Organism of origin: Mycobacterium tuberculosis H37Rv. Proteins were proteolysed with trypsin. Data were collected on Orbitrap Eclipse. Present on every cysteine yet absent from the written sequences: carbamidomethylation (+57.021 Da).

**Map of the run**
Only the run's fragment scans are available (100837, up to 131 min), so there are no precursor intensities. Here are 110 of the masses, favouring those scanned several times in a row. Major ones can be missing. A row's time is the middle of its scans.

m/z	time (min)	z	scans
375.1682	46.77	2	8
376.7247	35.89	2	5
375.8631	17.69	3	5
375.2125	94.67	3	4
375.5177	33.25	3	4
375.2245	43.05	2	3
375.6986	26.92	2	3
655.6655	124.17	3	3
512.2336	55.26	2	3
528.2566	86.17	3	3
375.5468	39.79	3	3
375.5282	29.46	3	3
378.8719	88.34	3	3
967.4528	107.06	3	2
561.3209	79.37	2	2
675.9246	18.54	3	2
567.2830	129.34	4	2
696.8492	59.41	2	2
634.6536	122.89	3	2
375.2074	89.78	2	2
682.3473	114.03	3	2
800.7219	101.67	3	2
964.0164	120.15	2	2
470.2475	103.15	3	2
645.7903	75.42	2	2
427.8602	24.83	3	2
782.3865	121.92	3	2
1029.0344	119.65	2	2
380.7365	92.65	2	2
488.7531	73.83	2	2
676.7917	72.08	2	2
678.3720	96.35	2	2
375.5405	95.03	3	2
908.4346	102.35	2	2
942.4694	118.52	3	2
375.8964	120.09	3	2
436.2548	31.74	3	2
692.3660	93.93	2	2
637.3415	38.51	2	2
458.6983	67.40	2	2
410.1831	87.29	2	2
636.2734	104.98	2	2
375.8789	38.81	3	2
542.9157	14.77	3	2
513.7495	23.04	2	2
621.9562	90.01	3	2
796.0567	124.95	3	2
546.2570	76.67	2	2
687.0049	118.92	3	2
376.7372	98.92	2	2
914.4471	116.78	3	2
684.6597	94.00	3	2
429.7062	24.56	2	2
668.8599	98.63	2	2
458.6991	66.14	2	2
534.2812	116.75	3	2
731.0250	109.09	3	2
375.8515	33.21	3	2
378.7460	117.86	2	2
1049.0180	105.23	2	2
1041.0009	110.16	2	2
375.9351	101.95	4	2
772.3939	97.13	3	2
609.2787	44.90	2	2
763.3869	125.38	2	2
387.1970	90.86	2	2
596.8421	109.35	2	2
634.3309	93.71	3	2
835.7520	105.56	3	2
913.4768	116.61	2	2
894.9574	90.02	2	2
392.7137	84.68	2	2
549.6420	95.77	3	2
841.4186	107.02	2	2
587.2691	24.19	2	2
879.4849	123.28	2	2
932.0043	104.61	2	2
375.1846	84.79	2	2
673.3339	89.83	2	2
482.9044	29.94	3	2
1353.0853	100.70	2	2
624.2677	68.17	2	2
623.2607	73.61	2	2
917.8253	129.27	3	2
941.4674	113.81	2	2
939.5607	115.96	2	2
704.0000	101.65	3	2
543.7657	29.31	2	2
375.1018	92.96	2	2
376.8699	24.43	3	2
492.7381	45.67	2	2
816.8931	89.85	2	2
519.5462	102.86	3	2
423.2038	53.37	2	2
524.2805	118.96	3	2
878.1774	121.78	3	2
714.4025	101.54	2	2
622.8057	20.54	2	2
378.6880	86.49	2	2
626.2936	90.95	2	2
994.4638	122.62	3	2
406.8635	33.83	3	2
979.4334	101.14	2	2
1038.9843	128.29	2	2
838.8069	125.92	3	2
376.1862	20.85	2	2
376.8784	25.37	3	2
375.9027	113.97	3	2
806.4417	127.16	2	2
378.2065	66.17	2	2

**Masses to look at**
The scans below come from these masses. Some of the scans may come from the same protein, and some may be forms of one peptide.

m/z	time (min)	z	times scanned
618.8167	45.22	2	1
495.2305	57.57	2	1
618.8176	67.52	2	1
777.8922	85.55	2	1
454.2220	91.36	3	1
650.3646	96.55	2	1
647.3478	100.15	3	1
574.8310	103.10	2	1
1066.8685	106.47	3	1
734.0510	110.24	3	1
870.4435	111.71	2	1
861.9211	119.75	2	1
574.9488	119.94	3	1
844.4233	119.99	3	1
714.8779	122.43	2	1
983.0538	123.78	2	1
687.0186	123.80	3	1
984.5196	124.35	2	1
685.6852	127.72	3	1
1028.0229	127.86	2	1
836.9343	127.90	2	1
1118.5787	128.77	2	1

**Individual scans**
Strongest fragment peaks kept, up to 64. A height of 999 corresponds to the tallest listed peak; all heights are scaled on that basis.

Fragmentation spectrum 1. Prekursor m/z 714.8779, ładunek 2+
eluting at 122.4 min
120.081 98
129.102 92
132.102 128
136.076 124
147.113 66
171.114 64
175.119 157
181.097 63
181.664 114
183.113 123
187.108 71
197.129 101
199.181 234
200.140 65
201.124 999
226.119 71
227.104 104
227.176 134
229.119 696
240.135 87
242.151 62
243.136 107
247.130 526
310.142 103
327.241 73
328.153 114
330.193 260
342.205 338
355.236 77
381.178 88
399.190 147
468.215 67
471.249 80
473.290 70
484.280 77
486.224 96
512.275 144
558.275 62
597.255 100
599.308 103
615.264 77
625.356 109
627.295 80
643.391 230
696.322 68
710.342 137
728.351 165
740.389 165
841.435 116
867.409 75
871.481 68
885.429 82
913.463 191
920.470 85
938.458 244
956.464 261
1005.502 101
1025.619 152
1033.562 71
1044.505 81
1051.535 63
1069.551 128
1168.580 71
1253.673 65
What it could be:
* DLIESPETALLDL | 99%
From: Dihydrolipoyllysine-residue acyltransferase component of branched-chain alpha-ketoacid dehydrogenase complex (bkdC, O06159)
Ion assignments: y1 = 132.102, y2 = 247.130, y4 = 473.290, y8 = 871.481, b2 = 229.119, b3 = 342.205, b4 = 471.249, b5 = 558.275, b8 = 885.429, b9 = 956.464, b10 = 1069.551, b8-H2O = 867.409, b9-H2O = 938.458, b10-H2O = 1051.535, a2 = 201.124, internal LI-CO = 199.181, internal PE = 227.104, internal LI = 227.176, internal IE = 243.136, internal PET-H2O = 310.142, internal PET = 328.153, internal PETA = 399.190, internal PETAL = 512.275, internal PETALL = 625.356

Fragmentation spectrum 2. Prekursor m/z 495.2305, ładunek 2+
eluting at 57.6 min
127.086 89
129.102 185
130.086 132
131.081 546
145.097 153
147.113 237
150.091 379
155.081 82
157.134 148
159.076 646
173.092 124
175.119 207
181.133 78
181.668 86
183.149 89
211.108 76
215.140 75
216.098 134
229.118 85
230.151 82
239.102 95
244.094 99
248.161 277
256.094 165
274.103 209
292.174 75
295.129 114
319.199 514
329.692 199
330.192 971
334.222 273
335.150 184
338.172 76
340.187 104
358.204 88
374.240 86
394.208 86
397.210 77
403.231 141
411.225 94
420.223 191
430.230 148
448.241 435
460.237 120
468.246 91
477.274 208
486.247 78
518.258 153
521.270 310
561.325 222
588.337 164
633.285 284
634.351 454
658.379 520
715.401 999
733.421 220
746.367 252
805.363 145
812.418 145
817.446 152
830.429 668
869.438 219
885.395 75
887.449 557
What it could be:
* NEIDDVER | 90%
From: Type 1 encapsulin shell protein (enc, I6WZG6)
Ion assignments: y1 = 175.119, y3 = 403.231, y4 = 518.258, y5 = 633.285, y6 = 746.367, b2 = 244.094, a2 = 216.098
Further peaks fit a co-eluting peptide: TGDGPLEATK (2+, m/z 494.75): y1 = 147.113, b2 = 159.076, y2 = 248.161, b3 = 274.103, y3 = 319.199, y4 = 448.241, y5 = 561.325, y6 = 658.379, y7 = 715.401, y8 = 830.429, y9 = 887.449

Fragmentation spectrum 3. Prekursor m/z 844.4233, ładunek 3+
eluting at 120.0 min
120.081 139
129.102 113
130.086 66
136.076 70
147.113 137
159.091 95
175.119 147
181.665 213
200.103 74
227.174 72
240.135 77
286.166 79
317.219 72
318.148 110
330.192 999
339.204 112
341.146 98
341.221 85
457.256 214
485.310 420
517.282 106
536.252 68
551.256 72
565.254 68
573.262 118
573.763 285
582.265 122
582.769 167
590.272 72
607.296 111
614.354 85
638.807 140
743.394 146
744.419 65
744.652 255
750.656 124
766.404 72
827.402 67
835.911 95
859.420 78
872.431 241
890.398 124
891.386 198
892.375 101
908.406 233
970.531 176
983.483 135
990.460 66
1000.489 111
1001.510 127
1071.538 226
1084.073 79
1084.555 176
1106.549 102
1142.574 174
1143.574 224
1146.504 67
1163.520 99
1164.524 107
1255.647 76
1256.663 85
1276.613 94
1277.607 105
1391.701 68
What it could be:
* QAAHQAWDPTGLLAAQEEEPAAVK | 99%
From: Uncharacterized protein Rv0479c (Rv0479c, P9WKV7)
Ion assignments: y1 = 147.113, y3 = 317.219, y5 = 485.310, y6 = 614.354, y7 = 743.394, y8 = 872.431, y9 = 1000.489, y10 = 1071.538, y11 = 1142.574, y12 = 1255.647, b2 = 200.103, b5 = 536.252, b6 = 607.296, b8 = 908.406, b11 = 1163.520, b11 2+ = 582.265, b12 = 1276.613, b12 2+ = 638.807, y1-H2O = 129.102, y1-NH3 = 130.086, y9-NH3 = 983.483, b6-NH3 = 590.272, b8-H2O = 890.398, b8-NH3 = 891.386, b11-NH3 = 1146.504, b11-H2O 2+ = 573.262, b11-NH3 2+ = 573.763, internal LL = 227.174, internal PAA = 240.135, internal PAAV = 339.204, immonium W = 159.091, b11 2+ isotope = 582.769, y11 isotope = 1143.574, b11 isotope = 1164.524, b12 isotope = 1277.607

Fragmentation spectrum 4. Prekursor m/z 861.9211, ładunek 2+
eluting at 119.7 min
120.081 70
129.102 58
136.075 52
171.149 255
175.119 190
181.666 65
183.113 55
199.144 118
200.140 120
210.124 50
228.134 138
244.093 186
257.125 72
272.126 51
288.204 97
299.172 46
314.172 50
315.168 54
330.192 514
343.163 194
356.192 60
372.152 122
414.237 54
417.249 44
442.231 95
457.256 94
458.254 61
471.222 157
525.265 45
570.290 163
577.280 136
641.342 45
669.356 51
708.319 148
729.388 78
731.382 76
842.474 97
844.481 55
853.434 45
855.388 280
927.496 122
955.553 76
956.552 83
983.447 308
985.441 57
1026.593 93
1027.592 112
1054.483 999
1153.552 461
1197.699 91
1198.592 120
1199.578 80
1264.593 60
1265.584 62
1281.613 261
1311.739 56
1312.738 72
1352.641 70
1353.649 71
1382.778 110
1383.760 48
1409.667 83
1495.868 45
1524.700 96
What it could be:
* VVDGAQVAQFMCELR | 99%
From: Dihydrolipoyllysine-residue acyltransferase component of branched-chain alpha-ketoacid dehydrogenase complex (bkdC, O06159)
Ion assignments: y1 = 175.119, y2 = 288.204, y3 = 417.249, y4 = 577.280, y5 = 708.319, y6 = 855.388, y7 = 983.447, y8 = 1054.483, y9 = 1153.552, y10 = 1281.613, y11 = 1352.641, y12 = 1409.667, y13 = 1524.700, b2 = 199.144, b3 = 314.172, b5 = 442.231, b6 = 570.290, b7 = 669.356, y10-NH3 = 1264.593, a2 = 171.149, a5 = 414.237, internal DGA = 244.093, internal GAQ = 257.125, internal VDG = 272.126, internal AQV = 299.172, internal VDGA = 343.163, internal GAQV = 356.192, internal DGAQ = 372.152, immonium F = 120.081, y11 isotope = 1353.649
Further peaks fit a co-eluting peptide: QVIANGLAIIGVTAPER (2+, m/z 861.50): b2 = 228.134, y7 = 729.388, y8 = 842.474, y9 = 955.553, y10 = 1026.593

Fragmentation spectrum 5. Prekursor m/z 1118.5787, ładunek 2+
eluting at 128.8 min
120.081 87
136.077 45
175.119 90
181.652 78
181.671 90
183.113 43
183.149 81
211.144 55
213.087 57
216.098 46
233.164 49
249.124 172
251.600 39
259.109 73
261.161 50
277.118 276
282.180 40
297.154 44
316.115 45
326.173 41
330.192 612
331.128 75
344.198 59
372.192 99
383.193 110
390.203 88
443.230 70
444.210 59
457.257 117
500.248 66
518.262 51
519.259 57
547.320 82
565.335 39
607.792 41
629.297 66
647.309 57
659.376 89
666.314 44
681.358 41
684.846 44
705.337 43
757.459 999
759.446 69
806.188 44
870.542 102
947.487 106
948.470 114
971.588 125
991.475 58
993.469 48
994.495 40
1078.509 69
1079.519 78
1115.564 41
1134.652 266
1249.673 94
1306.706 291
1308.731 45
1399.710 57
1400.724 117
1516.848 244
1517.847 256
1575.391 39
What it could be:
* EFIAGSDPLGDYTIPISALTR | 99%
From: Uncharacterized NTE family protein Rv2565 (Rv2565, P9WIY7)
Ion assignments: y1 = 175.119, y5 = 547.320, y7 = 757.459, y8 = 870.542, y9 = 971.588, y10 = 1134.652, y11 = 1249.673, y12 = 1306.706, y14 = 1516.848, b2 = 277.118, b3 = 390.203, b5 = 518.262, b2-H2O = 259.109, b3-H2O = 372.192, b4-H2O = 443.230, b5-H2O = 500.248, a2 = 249.124, internal PL-CO = 183.149, internal PL = 211.144, internal DP = 213.087, internal AGS = 216.098, internal FI-CO = 233.164, internal FI = 261.161, internal DPL = 326.173, internal AGSD = 331.128, internal DPLG = 383.193, immonium F = 120.081, immonium Y = 136.077, y14 isotope = 1517.847

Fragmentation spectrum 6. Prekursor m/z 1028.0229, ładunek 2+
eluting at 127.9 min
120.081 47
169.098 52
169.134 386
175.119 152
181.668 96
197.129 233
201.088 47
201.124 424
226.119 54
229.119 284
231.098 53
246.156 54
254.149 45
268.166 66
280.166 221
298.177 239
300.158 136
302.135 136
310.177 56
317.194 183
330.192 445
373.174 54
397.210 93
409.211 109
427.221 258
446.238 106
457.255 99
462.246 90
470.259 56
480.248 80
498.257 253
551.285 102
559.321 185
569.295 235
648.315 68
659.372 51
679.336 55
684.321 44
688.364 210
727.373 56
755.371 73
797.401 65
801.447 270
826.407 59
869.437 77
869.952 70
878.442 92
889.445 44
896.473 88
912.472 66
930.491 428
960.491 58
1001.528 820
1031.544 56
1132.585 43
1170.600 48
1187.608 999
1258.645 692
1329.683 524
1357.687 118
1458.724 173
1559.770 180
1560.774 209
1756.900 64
What it could be:
* DLAPVTEAAWAEIELEAAR | 99%
From: Type 1 encapsulin shell protein (enc, I6WZG6)
Ion assignments: y1 = 175.119, y2 = 246.156, y3 = 317.194, y4 = 446.238, y5 = 559.321, y6 = 688.364, y7 = 801.447, y8 = 930.491, y9 = 1001.528, y10 = 1187.608, y11 = 1258.645, y12 = 1329.683, y13 = 1458.724, y14 = 1559.770, b2 = 229.119, b3 = 300.158, b4 = 397.210, b8 = 797.401, y8-H2O = 912.472, a2 = 201.124, internal AP = 169.098, internal PV-CO = 169.134, internal PV = 197.129, internal EA = 201.088, internal TE = 231.098, internal APV = 268.166, internal PVT-H2O = 280.166, internal PVT = 298.177, internal TEA = 302.135, internal TEAA = 373.174, internal PVTE = 427.221, internal PVTEA = 498.257, internal PVTEAA = 569.295, y14 isotope = 1560.774

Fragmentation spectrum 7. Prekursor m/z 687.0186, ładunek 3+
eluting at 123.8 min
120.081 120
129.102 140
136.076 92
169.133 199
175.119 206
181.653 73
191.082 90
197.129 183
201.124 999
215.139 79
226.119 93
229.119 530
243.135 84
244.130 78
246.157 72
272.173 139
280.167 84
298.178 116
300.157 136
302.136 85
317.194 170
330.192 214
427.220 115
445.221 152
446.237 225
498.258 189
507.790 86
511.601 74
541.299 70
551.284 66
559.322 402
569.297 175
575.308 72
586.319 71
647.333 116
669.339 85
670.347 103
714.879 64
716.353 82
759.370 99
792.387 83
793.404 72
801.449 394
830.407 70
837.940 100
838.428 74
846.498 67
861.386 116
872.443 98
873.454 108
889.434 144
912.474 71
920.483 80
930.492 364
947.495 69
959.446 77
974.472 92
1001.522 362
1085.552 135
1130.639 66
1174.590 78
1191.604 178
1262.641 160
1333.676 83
Against scan 6, this peptide measures about 4.00 Da heavier. Recurring here: that scan's y1, y2, y3, y4, y5, y7, y8 and y9. Shifted by that mass: scan 6's y10 to 1191.604, y11 to 1262.641, y12 to 1333.676.
What it could be:
* DLAPVTEAAW[Trp->Kynurenin]AEIELEAAR | 90%
From: Type 1 encapsulin shell protein (enc, I6WZG6)
Ion assignments: y1 = 175.119, y2 = 246.157, y3 = 317.194, y4 = 446.237, y5 = 559.322, y5 2+ = 280.167, y7 = 801.449, y8 = 930.492, y9 = 1001.522, y10 = 1191.604, y11 = 1262.641, y12 = 1333.676, b2 = 229.119, b3 = 300.157, y6-H2O = 670.347, y8-H2O = 912.474, a2 = 201.124, internal PV-CO = 169.133, internal PV = 197.129, internal EI-CO = 215.139, internal EI = 243.135, internal PVT = 298.178, internal TEA = 302.136, internal PVTE = 427.220, internal PVTEA = 498.258, internal PVTEAA = 569.297

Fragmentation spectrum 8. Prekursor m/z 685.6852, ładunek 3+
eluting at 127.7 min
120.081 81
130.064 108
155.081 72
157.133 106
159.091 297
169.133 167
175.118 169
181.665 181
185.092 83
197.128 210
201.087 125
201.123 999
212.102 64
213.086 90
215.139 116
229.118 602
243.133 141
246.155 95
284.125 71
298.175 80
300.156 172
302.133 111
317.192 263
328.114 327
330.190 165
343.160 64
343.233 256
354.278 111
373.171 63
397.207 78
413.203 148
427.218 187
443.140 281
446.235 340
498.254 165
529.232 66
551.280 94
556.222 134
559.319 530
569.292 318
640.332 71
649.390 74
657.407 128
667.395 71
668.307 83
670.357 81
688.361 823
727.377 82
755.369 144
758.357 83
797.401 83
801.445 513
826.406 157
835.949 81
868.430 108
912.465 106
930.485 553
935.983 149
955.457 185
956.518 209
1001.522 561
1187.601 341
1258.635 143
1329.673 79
The same neutral mass as scan 6, in a different charge state and at about the same time. Recurring here: scan 6's y5, y6, y7, y8, y9, y10, y11 and y12.
What it could be:
* DLAPVTEAAWAEIELEAAR | 99%
From: Type 1 encapsulin shell protein (enc, I6WZG6)
Ion assignments: y1 = 175.118, y2 = 246.155, y3 = 317.192, y4 = 446.235, y5 = 559.319, y6 = 688.361, y7 = 801.445, y8 = 930.485, y9 = 1001.522, y10 = 1187.601, y11 = 1258.635, y12 = 1329.673, b2 = 229.118, b3 = 300.156, b4 = 397.207, b8 = 797.401, b9 = 868.430, y6-H2O = 670.357, a2 = 201.123, internal PV-CO = 169.133, internal PV = 197.128, internal EA = 201.087, internal EI-CO = 215.139, internal EI = 243.133, internal TEA-H2O = 284.125, internal PVT = 298.175, internal TEA = 302.133, internal TEAA = 373.171, internal PVTE = 427.218, internal PVTEA = 498.254, internal PVTEAA = 569.292, immonium W = 159.091

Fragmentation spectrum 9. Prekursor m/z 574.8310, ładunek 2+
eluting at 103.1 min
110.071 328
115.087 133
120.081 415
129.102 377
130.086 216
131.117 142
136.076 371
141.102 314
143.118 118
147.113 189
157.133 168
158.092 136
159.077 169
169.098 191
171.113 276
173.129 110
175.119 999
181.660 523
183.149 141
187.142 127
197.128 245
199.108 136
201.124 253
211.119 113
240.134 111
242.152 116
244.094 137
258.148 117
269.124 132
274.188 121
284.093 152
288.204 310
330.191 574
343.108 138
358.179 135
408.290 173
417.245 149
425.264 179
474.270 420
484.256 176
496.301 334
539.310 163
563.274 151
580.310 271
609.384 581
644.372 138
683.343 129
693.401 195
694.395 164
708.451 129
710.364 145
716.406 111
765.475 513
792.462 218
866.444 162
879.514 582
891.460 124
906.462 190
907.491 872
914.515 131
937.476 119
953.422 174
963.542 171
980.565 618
What it could be:
* APTNGVIAHLR | 99%
From: Type 1 encapsulin shell protein (enc, I6WZG6)
Ion assignments: y1 = 175.119, y2 = 288.204, y3 = 425.264, y4 = 496.301, y5 = 609.384, y6 = 708.451, y7 = 765.475, y8 = 879.514, y9 = 980.565, y10 2+ = 539.310, b2 = 169.098, y1-NH3 = 158.092, y9-NH3 = 963.542, a2 = 141.102, a3 = 242.152, immonium H = 110.071

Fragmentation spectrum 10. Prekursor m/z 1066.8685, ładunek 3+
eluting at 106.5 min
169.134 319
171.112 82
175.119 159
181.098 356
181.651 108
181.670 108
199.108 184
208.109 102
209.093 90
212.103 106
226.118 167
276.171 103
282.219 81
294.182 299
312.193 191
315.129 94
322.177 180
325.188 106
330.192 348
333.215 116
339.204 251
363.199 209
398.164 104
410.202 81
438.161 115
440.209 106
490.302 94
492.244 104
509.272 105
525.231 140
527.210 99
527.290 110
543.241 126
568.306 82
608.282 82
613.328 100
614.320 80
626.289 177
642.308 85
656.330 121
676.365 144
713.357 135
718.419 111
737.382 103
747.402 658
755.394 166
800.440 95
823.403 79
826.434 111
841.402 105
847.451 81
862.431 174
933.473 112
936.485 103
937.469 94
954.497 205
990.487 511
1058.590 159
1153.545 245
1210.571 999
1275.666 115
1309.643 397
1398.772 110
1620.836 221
What it could be:
* IDTGPTAVAQPNGEGAVPTLVGYGADAAIETSR | 99%
From: a variant or close relative of Dihydrolipoyllysine-residue acyltransferase component of branched-chain alpha-ketoacid dehydrogenase complex (bkdC, O06159)
Ion assignments: y1 = 175.119, y3 = 363.199, y4 = 492.244, y6 = 676.365, y7 = 747.402, y8 = 862.431, y9 = 933.473, y10 = 990.487, y11 = 1153.545, y12 = 1210.571, y13 = 1309.643, y16 = 1620.836, b7 = 656.330, b8 = 755.394, b9 = 826.434, b10 = 954.497, b8-H2O = 737.382, b10-H2O = 936.485, b10-NH3 = 937.469, internal AV = 171.112, internal PT-H2O = 181.098, internal PT = 199.108, internal PN = 212.103, internal QP = 226.118, internal PTL-H2O = 294.182, internal PTL = 312.193, internal GEGA = 315.129, internal GAVP = 325.188

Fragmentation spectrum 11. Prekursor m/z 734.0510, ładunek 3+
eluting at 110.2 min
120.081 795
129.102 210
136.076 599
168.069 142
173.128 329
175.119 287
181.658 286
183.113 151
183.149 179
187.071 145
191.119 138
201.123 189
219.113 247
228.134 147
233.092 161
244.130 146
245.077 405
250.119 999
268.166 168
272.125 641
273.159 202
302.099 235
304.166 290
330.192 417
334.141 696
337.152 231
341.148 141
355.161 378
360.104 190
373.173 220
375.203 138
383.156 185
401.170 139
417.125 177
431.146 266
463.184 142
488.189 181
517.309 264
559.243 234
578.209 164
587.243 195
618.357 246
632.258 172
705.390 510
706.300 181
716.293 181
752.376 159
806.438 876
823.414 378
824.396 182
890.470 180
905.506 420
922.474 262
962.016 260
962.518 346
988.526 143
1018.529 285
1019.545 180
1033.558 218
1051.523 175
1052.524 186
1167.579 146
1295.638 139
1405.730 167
What it could be:
* NYPLGIHADSVQVTSTGVVSR | 90%
From: Uncharacterized protein Rv0479c (Rv0479c, P9WKV7)
Ion assignments: y1 = 175.119, y5 = 517.309, y6 = 618.357, y7 = 705.390, y8 = 806.438, y9 = 905.506, y10 = 1033.558, y14 = 1405.730, y19 2+ = 962.016, b11 = 1167.579, b12 = 1295.638, a2 = 250.119, internal PLG = 268.166, internal ADSV = 373.173, immonium Y = 136.076, y19 2+ isotope = 962.518

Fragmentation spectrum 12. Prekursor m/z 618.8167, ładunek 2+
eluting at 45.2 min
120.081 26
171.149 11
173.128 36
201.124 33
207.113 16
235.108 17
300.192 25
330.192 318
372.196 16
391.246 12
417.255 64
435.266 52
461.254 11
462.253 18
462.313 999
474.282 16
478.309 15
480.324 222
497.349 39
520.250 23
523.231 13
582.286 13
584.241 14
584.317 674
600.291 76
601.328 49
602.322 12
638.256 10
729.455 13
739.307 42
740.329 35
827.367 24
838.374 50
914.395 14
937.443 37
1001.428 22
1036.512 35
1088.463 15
What it could be:
* TVVVVTDTSCR | 99%
From: DegV domain-containing protein Rv2417c (Rv2417c, P9WP05)
Ion assignments: y4 = 523.231, y5 = 638.256, y6 = 739.307, y7 = 838.374, y8 = 937.443, y9 = 1036.512, b2 = 201.124, b3 = 300.192, b5-H2O = 480.324, a2 = 173.128
Further peaks fit a co-eluting peptide: FSSSSGYGGGSSR (2+, m/z 618.27): b2 = 235.108, y6 = 520.250, y8 = 740.329, y9 = 827.367, y10 = 914.395, y11 = 1001.428, y12 = 1088.463

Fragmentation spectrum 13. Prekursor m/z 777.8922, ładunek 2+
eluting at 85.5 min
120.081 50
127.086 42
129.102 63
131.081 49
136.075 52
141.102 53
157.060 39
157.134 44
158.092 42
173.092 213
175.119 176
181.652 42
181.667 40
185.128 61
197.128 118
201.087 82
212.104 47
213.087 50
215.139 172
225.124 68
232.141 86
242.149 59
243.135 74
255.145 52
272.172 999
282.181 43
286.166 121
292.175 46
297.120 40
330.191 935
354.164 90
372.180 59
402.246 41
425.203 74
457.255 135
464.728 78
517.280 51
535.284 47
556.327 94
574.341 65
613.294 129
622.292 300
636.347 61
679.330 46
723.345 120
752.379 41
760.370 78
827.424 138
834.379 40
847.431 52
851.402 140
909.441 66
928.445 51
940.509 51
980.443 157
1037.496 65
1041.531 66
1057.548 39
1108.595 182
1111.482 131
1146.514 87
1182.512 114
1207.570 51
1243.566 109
What it could be:
* SASSNPALTLPEDPR | 90%
From: Type 1 encapsulin shell protein (enc, I6WZG6)
Ion assignments: y1 = 175.119, y2 = 272.172, y5 = 613.294, y7 = 827.424, y8 = 940.509, y10 = 1108.595, y1-NH3 = 158.092, y2-NH3 = 255.145, a2 = 131.081, internal PAL = 282.181
Further peaks fit a co-eluting peptide: ELEAMEQTGGFEGR (2+, m/z 777.35): y2 = 232.141, b2 = 243.135, y6 = 622.292, y7 = 723.345, y8 = 851.402, y9 = 980.443, y10 = 1111.482, y11 = 1182.512

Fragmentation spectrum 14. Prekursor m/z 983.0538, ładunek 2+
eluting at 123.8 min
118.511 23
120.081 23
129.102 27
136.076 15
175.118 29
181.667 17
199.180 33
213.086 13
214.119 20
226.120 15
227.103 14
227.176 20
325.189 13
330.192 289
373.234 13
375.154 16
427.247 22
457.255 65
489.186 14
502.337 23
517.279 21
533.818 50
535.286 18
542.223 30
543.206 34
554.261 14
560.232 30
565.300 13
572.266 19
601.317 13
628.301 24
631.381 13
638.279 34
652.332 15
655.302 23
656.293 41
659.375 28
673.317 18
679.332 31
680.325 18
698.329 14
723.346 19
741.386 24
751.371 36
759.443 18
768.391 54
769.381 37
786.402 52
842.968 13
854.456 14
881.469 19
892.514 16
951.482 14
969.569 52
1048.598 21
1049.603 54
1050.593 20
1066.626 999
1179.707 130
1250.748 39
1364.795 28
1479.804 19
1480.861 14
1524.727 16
What it could be:
* LLTGTDNALPPLQETLLR | 99%
From: Uncharacterized NTE family protein Rv2565 (Rv2565, P9WIY7) (or a close relative)
Ion assignments: y1 = 175.118, y4 = 502.337, y5 = 631.381, y6 = 759.443, y8 = 969.569, y9 = 1066.626, y9 2+ = 533.818, y10 = 1179.707, y11 = 1250.748, y12 = 1364.795, y13 = 1479.804, b2 = 227.176, b6 = 601.317, b8 = 786.402, y9-H2O = 1048.598, y9-NH3 = 1049.603, b7-NH3 = 698.329, b8-H2O = 768.391, b8-NH3 = 769.381, b9-H2O = 881.469, a2 = 199.180, internal TGTD = 375.154, internal PPLQE = 565.300

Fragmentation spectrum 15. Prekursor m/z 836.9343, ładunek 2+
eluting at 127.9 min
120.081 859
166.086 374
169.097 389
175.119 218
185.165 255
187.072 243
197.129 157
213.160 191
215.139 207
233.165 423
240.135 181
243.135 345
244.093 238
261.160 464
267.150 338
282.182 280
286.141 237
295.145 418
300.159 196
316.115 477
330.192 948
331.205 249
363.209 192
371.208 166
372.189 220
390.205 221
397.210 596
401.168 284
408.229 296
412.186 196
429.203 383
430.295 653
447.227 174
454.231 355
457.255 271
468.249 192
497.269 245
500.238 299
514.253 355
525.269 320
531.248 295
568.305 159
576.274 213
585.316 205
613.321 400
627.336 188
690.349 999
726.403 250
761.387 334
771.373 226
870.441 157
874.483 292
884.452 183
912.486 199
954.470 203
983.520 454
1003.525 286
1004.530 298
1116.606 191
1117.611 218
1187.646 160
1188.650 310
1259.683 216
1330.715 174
What it could be:
* LVDGDIIWAPAIDGAF | 90%
From: Type 1 encapsulin shell protein (enc, I6WZG6)
Ion assignments: y1 = 166.086, y7 = 690.349, y8 = 761.387, b2 = 213.160, b5 = 500.238, b6 = 613.321, b7 = 726.403, b8 = 912.486, b9 = 983.520, a2 = 185.165, internal APA = 240.135, internal DGA = 244.093, internal PAI = 282.182, internal GDI = 286.141, internal AID = 300.159, internal IWA = 371.208, internal PAID = 397.210, internal DGDI = 401.168, internal PAIDG = 454.231, internal PAIDGA = 525.269, immonium F = 120.081

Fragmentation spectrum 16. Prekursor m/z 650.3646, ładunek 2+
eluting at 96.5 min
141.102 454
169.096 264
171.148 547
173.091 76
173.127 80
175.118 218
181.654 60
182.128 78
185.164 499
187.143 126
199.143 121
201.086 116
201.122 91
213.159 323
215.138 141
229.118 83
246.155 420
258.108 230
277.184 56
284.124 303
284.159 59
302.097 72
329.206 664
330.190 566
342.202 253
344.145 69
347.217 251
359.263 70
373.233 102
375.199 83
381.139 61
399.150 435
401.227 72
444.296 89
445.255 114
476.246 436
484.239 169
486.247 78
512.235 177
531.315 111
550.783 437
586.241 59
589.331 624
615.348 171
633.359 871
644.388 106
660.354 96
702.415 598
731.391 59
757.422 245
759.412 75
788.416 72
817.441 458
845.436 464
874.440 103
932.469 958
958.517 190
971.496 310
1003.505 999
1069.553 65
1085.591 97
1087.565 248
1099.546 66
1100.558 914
What it could be:
* IVELGGAEGDVLK | 90%
From: Dihydrolipoyllysine-residue acyltransferase component of branched-chain alpha-ketoacid dehydrogenase complex (bkdC, O06159)
Ion assignments: y3 = 359.263, y5 = 531.315, y6 = 660.354, y7 = 731.391, y8 = 788.416, y9 = 845.436, y10 = 958.517, y11 = 1087.565, b2 = 213.159, b3 = 342.202, y11-H2O = 1069.553, a2 = 185.164
Further peaks fit a co-eluting peptide: VVPADDLLTEAR (2+, m/z 649.85): y1 = 175.118, b2 = 199.143, y2 = 246.155, y3 = 375.199, y4 = 476.246, y5 = 589.331, y6 = 702.415, y7 = 817.441, y8 = 932.469, y9 = 1003.505, y10 = 1100.558

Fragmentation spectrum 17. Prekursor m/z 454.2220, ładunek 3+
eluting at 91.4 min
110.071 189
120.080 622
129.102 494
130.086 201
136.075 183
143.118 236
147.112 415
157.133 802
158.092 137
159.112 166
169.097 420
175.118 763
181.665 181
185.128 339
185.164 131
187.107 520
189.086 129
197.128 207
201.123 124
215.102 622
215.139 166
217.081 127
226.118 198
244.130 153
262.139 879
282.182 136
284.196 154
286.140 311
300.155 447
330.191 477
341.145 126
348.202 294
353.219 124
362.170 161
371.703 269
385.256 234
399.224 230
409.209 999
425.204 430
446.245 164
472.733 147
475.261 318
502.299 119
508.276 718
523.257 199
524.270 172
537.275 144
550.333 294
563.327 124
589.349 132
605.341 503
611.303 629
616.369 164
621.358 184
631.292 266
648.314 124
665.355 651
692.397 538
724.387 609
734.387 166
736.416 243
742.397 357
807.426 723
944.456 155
What it could be:
* VSETSDHGYPIR | 99%
From: Type 1 encapsulin shell protein (enc, I6WZG6)
Ion assignments: y1 = 175.118, y3 = 385.256, y5 = 605.341, y6 = 742.397, y6 2+ = 371.703, y8 = 944.456, y8 2+ = 472.733, y9 2+ = 523.257, y11 2+ = 631.292, b2 = 187.107, y1-NH3 = 158.092, b2-H2O = 169.097, a2 = 159.112, immonium H = 110.071, immonium Y = 136.075
Further peaks fit a co-eluting peptide: VDAIVFDK (2+, m/z 453.75): y1 = 147.112, b2 = 215.102, y2 = 262.139, b3 = 286.140, b4 = 399.224, y3 = 409.209, y4 = 508.276, y5 = 621.358, y6 = 692.397, y7 = 807.426

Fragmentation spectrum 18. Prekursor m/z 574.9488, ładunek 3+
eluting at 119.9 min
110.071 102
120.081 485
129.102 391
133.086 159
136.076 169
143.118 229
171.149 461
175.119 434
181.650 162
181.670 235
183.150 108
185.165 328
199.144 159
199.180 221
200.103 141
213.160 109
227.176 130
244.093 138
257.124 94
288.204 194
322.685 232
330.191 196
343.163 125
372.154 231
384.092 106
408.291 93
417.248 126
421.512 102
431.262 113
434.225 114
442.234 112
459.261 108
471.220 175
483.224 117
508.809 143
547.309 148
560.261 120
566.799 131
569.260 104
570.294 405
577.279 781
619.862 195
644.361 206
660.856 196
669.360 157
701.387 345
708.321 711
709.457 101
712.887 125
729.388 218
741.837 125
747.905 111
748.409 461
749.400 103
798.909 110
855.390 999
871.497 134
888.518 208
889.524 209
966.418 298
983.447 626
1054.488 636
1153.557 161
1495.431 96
Same neutral mass as scan 4, at another charge and at about the same time. Recurring here: scan 4's y2, y3, y4, y5, y6, y7, y8 and y9.
What it could be:
* VVDGAQVAQFMCELR | 99%
From: Dihydrolipoyllysine-residue acyltransferase component of branched-chain alpha-ketoacid dehydrogenase complex (bkdC, O06159)
Ion assignments: y1 = 175.119, y2 = 288.204, y3 = 417.248, y4 = 577.279, y5 = 708.321, y6 = 855.390, y7 = 983.447, y8 = 1054.488, y9 = 1153.557, b2 = 199.144, b5 = 442.234, b6 = 570.294, b7 = 669.360, y7-NH3 = 966.418, y7-H2O 2+ = 483.224, a2 = 171.149, internal AQ = 200.103, internal DGA = 244.093, internal GAQ = 257.124, internal VDGA = 343.163, internal DGAQ = 372.154, immonium F = 120.081

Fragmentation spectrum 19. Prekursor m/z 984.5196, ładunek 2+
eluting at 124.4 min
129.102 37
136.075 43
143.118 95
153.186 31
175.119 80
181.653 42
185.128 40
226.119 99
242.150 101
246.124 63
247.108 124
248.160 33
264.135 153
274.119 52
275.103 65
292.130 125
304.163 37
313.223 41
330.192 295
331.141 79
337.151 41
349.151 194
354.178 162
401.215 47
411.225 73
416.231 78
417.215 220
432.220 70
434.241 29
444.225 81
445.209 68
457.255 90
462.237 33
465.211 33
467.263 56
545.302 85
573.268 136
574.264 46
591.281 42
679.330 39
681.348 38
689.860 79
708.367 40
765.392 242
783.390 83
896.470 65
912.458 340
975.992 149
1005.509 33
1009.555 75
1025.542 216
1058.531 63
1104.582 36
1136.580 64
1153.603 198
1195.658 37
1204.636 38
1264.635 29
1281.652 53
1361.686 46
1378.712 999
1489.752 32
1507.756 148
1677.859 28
What it could be:
* LAGVDGPYSVLLSADVYTK | 90%
From: Type 1 encapsulin shell protein (enc, I6WZG6)
Ion assignments: y2 = 248.160, y3 = 411.225, y7 = 783.390, y8 = 896.470, y9 = 1009.555, y11 = 1195.658, b2 = 185.128, b3 = 242.150, y1-H2O = 129.102, y6-NH3 = 679.330, immonium Y = 136.075
Further peaks fit a co-eluting peptide: QYGIEPQQLFGYLQER (2+, m/z 984.99): y1 = 175.119, b2 = 292.130, y2 = 304.163, b3 = 349.151, y3 = 432.220, b4 = 462.237, y4 = 545.302, b5 = 591.281, y5 = 708.367, y6 = 765.392, y7 = 912.458, y8 = 1025.542, y9 = 1153.603, y10 = 1281.652, y11 = 1378.712, y12 = 1507.756, y14 = 1677.859

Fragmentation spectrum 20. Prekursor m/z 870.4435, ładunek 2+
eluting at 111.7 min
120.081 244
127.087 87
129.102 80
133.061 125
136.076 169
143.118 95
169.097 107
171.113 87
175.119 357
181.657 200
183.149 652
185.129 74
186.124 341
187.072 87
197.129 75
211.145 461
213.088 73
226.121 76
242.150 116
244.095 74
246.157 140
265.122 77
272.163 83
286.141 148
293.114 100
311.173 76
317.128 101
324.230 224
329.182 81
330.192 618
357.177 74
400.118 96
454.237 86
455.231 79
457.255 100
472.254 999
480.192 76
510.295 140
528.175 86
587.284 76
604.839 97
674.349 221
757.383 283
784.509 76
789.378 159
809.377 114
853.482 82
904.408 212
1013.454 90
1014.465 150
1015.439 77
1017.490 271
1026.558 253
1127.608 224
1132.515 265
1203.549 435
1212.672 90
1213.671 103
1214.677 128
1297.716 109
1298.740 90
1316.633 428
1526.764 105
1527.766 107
What it could be:
* NVPILADIDDEQLER | 99%
From: Uncharacterized NTE family protein Rv2565 (Rv2565, P9WIY7) (or a close relative)
Ion assignments: y1 = 175.119, y5 = 674.349, y6 = 789.378, y7 = 904.408, y8 = 1017.490, y9 = 1132.515, y10 = 1203.549, y11 = 1316.633, y13 = 1526.764, b3 = 311.173, a2 = 186.124, internal PIL = 324.230, internal PILAD = 510.295, y13 isotope = 1527.766

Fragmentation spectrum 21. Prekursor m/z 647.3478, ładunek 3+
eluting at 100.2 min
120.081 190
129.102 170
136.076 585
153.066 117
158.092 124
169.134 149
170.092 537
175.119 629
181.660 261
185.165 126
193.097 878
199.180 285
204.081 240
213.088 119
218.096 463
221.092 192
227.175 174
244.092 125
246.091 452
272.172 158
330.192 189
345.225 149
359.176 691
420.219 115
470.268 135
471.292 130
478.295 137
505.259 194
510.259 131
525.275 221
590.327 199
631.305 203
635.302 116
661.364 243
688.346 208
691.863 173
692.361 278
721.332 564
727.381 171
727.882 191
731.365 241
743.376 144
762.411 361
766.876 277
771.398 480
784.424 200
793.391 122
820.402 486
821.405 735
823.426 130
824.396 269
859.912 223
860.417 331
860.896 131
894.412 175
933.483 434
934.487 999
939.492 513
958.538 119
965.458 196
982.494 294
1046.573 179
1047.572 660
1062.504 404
What it could be:
* RVVDVSDPGGPVTAAVSTGR | 90%
From: Type 1 encapsulin shell protein (enc, I6WZG6)
Ion assignments: y1 = 175.119, y4 = 420.219, y6 = 590.327, y7 = 661.364, y8 = 762.411, y10 = 958.538, y17 2+ = 793.391, b4 = 470.268, b7 = 771.398, b10 = 982.494, y1-NH3 = 158.092, b2-NH3 2+ = 120.081, b10-NH3 = 965.458
Further peaks fit a co-eluting peptide: NMLLVSECVAR (2+, m/z 646.33): b2 = 246.091, y3 = 345.225, b3 = 359.176, y6 = 721.332, y7 = 820.402, y8 = 933.483, y9 = 1046.573

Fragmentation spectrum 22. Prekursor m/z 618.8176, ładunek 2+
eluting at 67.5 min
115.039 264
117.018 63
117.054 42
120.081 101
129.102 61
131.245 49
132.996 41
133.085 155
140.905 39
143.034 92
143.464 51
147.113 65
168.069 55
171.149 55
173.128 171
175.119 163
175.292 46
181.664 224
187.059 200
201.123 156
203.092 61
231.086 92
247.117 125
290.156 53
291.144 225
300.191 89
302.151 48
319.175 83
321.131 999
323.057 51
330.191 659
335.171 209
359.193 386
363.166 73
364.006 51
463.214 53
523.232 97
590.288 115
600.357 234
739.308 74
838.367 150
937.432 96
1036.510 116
Same precursor as scan 12, but 22 min later. Recurring here: scan 12's b2, b3, y4, y6, y7, y8 and y9.
What it could be:
* TVVVVTDTSCR | 99%
From: DegV domain-containing protein Rv2417c (Rv2417c, P9WP05)
Ion assignments: y1 = 175.119, y4 = 523.232, y6 = 739.308, y7 = 838.367, y8 = 937.432, y9 = 1036.510, b2 = 201.123, b3 = 300.191, a2 = 173.128

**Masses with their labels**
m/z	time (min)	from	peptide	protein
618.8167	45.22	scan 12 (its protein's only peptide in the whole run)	TVVVVTDTSCR	Rv2417c (rests on one peptide)
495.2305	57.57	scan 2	NEIDDVER	enc
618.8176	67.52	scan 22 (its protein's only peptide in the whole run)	TVVVVTDTSCR	Rv2417c (rests on one peptide)
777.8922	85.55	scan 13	SASSNPALTLPEDPR	enc
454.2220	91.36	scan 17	VSETSDHGYPIR	enc
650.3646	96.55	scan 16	IVELGGAEGDVLK	bkdC
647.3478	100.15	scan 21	RVVDVSDPGGPVTAAVSTGR	enc
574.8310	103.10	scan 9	APTNGVIAHLR	enc
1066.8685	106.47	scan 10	IDTGPTAVAQPNGEGAVPTLVGYGADAAIETSR	a variant or close relative of bkdC
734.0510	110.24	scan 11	NYPLGIHADSVQVTSTGVVSR	Rv0479c
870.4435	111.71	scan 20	NVPILADIDDEQLER	Rv2565 (or a close relative)
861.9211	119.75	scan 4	VVDGAQVAQFMCELR	bkdC
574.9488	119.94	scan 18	VVDGAQVAQFMCELR	bkdC
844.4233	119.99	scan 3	QAAHQAWDPTGLLAAQEEEPAAVK	Rv0479c
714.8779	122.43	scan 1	DLIESPETALLDL	bkdC
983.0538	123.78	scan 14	LLTGTDNALPPLQETLLR	Rv2565 (or a close relative)
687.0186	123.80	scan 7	DLAPVTEAAW[Trp->Kynurenin]AEIELEAAR	enc
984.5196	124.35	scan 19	LAGVDGPYSVLLSADVYTK	enc
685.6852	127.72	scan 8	DLAPVTEAAWAEIELEAAR	enc
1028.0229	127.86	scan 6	DLAPVTEAAWAEIELEAAR	enc
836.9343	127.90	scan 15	LVDGDIIWAPAIDGAF	enc
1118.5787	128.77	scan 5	EFIAGSDPLGDYTIPISALTR	Rv2565

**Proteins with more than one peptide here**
- Scans 1, 4, 10, 16 and 18: 4 peptides of Dihydrolipoyllysine-residue acyltransferase component of branched-chain alpha-ketoacid dehydrogenase complex (bkdC, O06159) or of its close relatives.
- Scans 2, 6, 7, 8, 9, 13, 15, 17, 19 and 21: 8 peptides of Type 1 encapsulin shell protein (enc, I6WZG6). These scans cover residues 7-25, 35-54, 60-70, 87-94, 133-147, 162-192 and 198-213 of its 265 residues.
- Scans 3 and 11: 2 peptides of Uncharacterized protein Rv0479c (Rv0479c, P9WKV7). These scans cover residues 78-101 and 308-328 of its 348 residues.
- Scans 5, 14 and 20: 3 peptides of Uncharacterized NTE family protein Rv2565 (Rv2565, P9WIY7). These scans cover residues 21-35, 366-386 and 507-524 of its 583 residues. 2 of the peptides could also come from a close relative.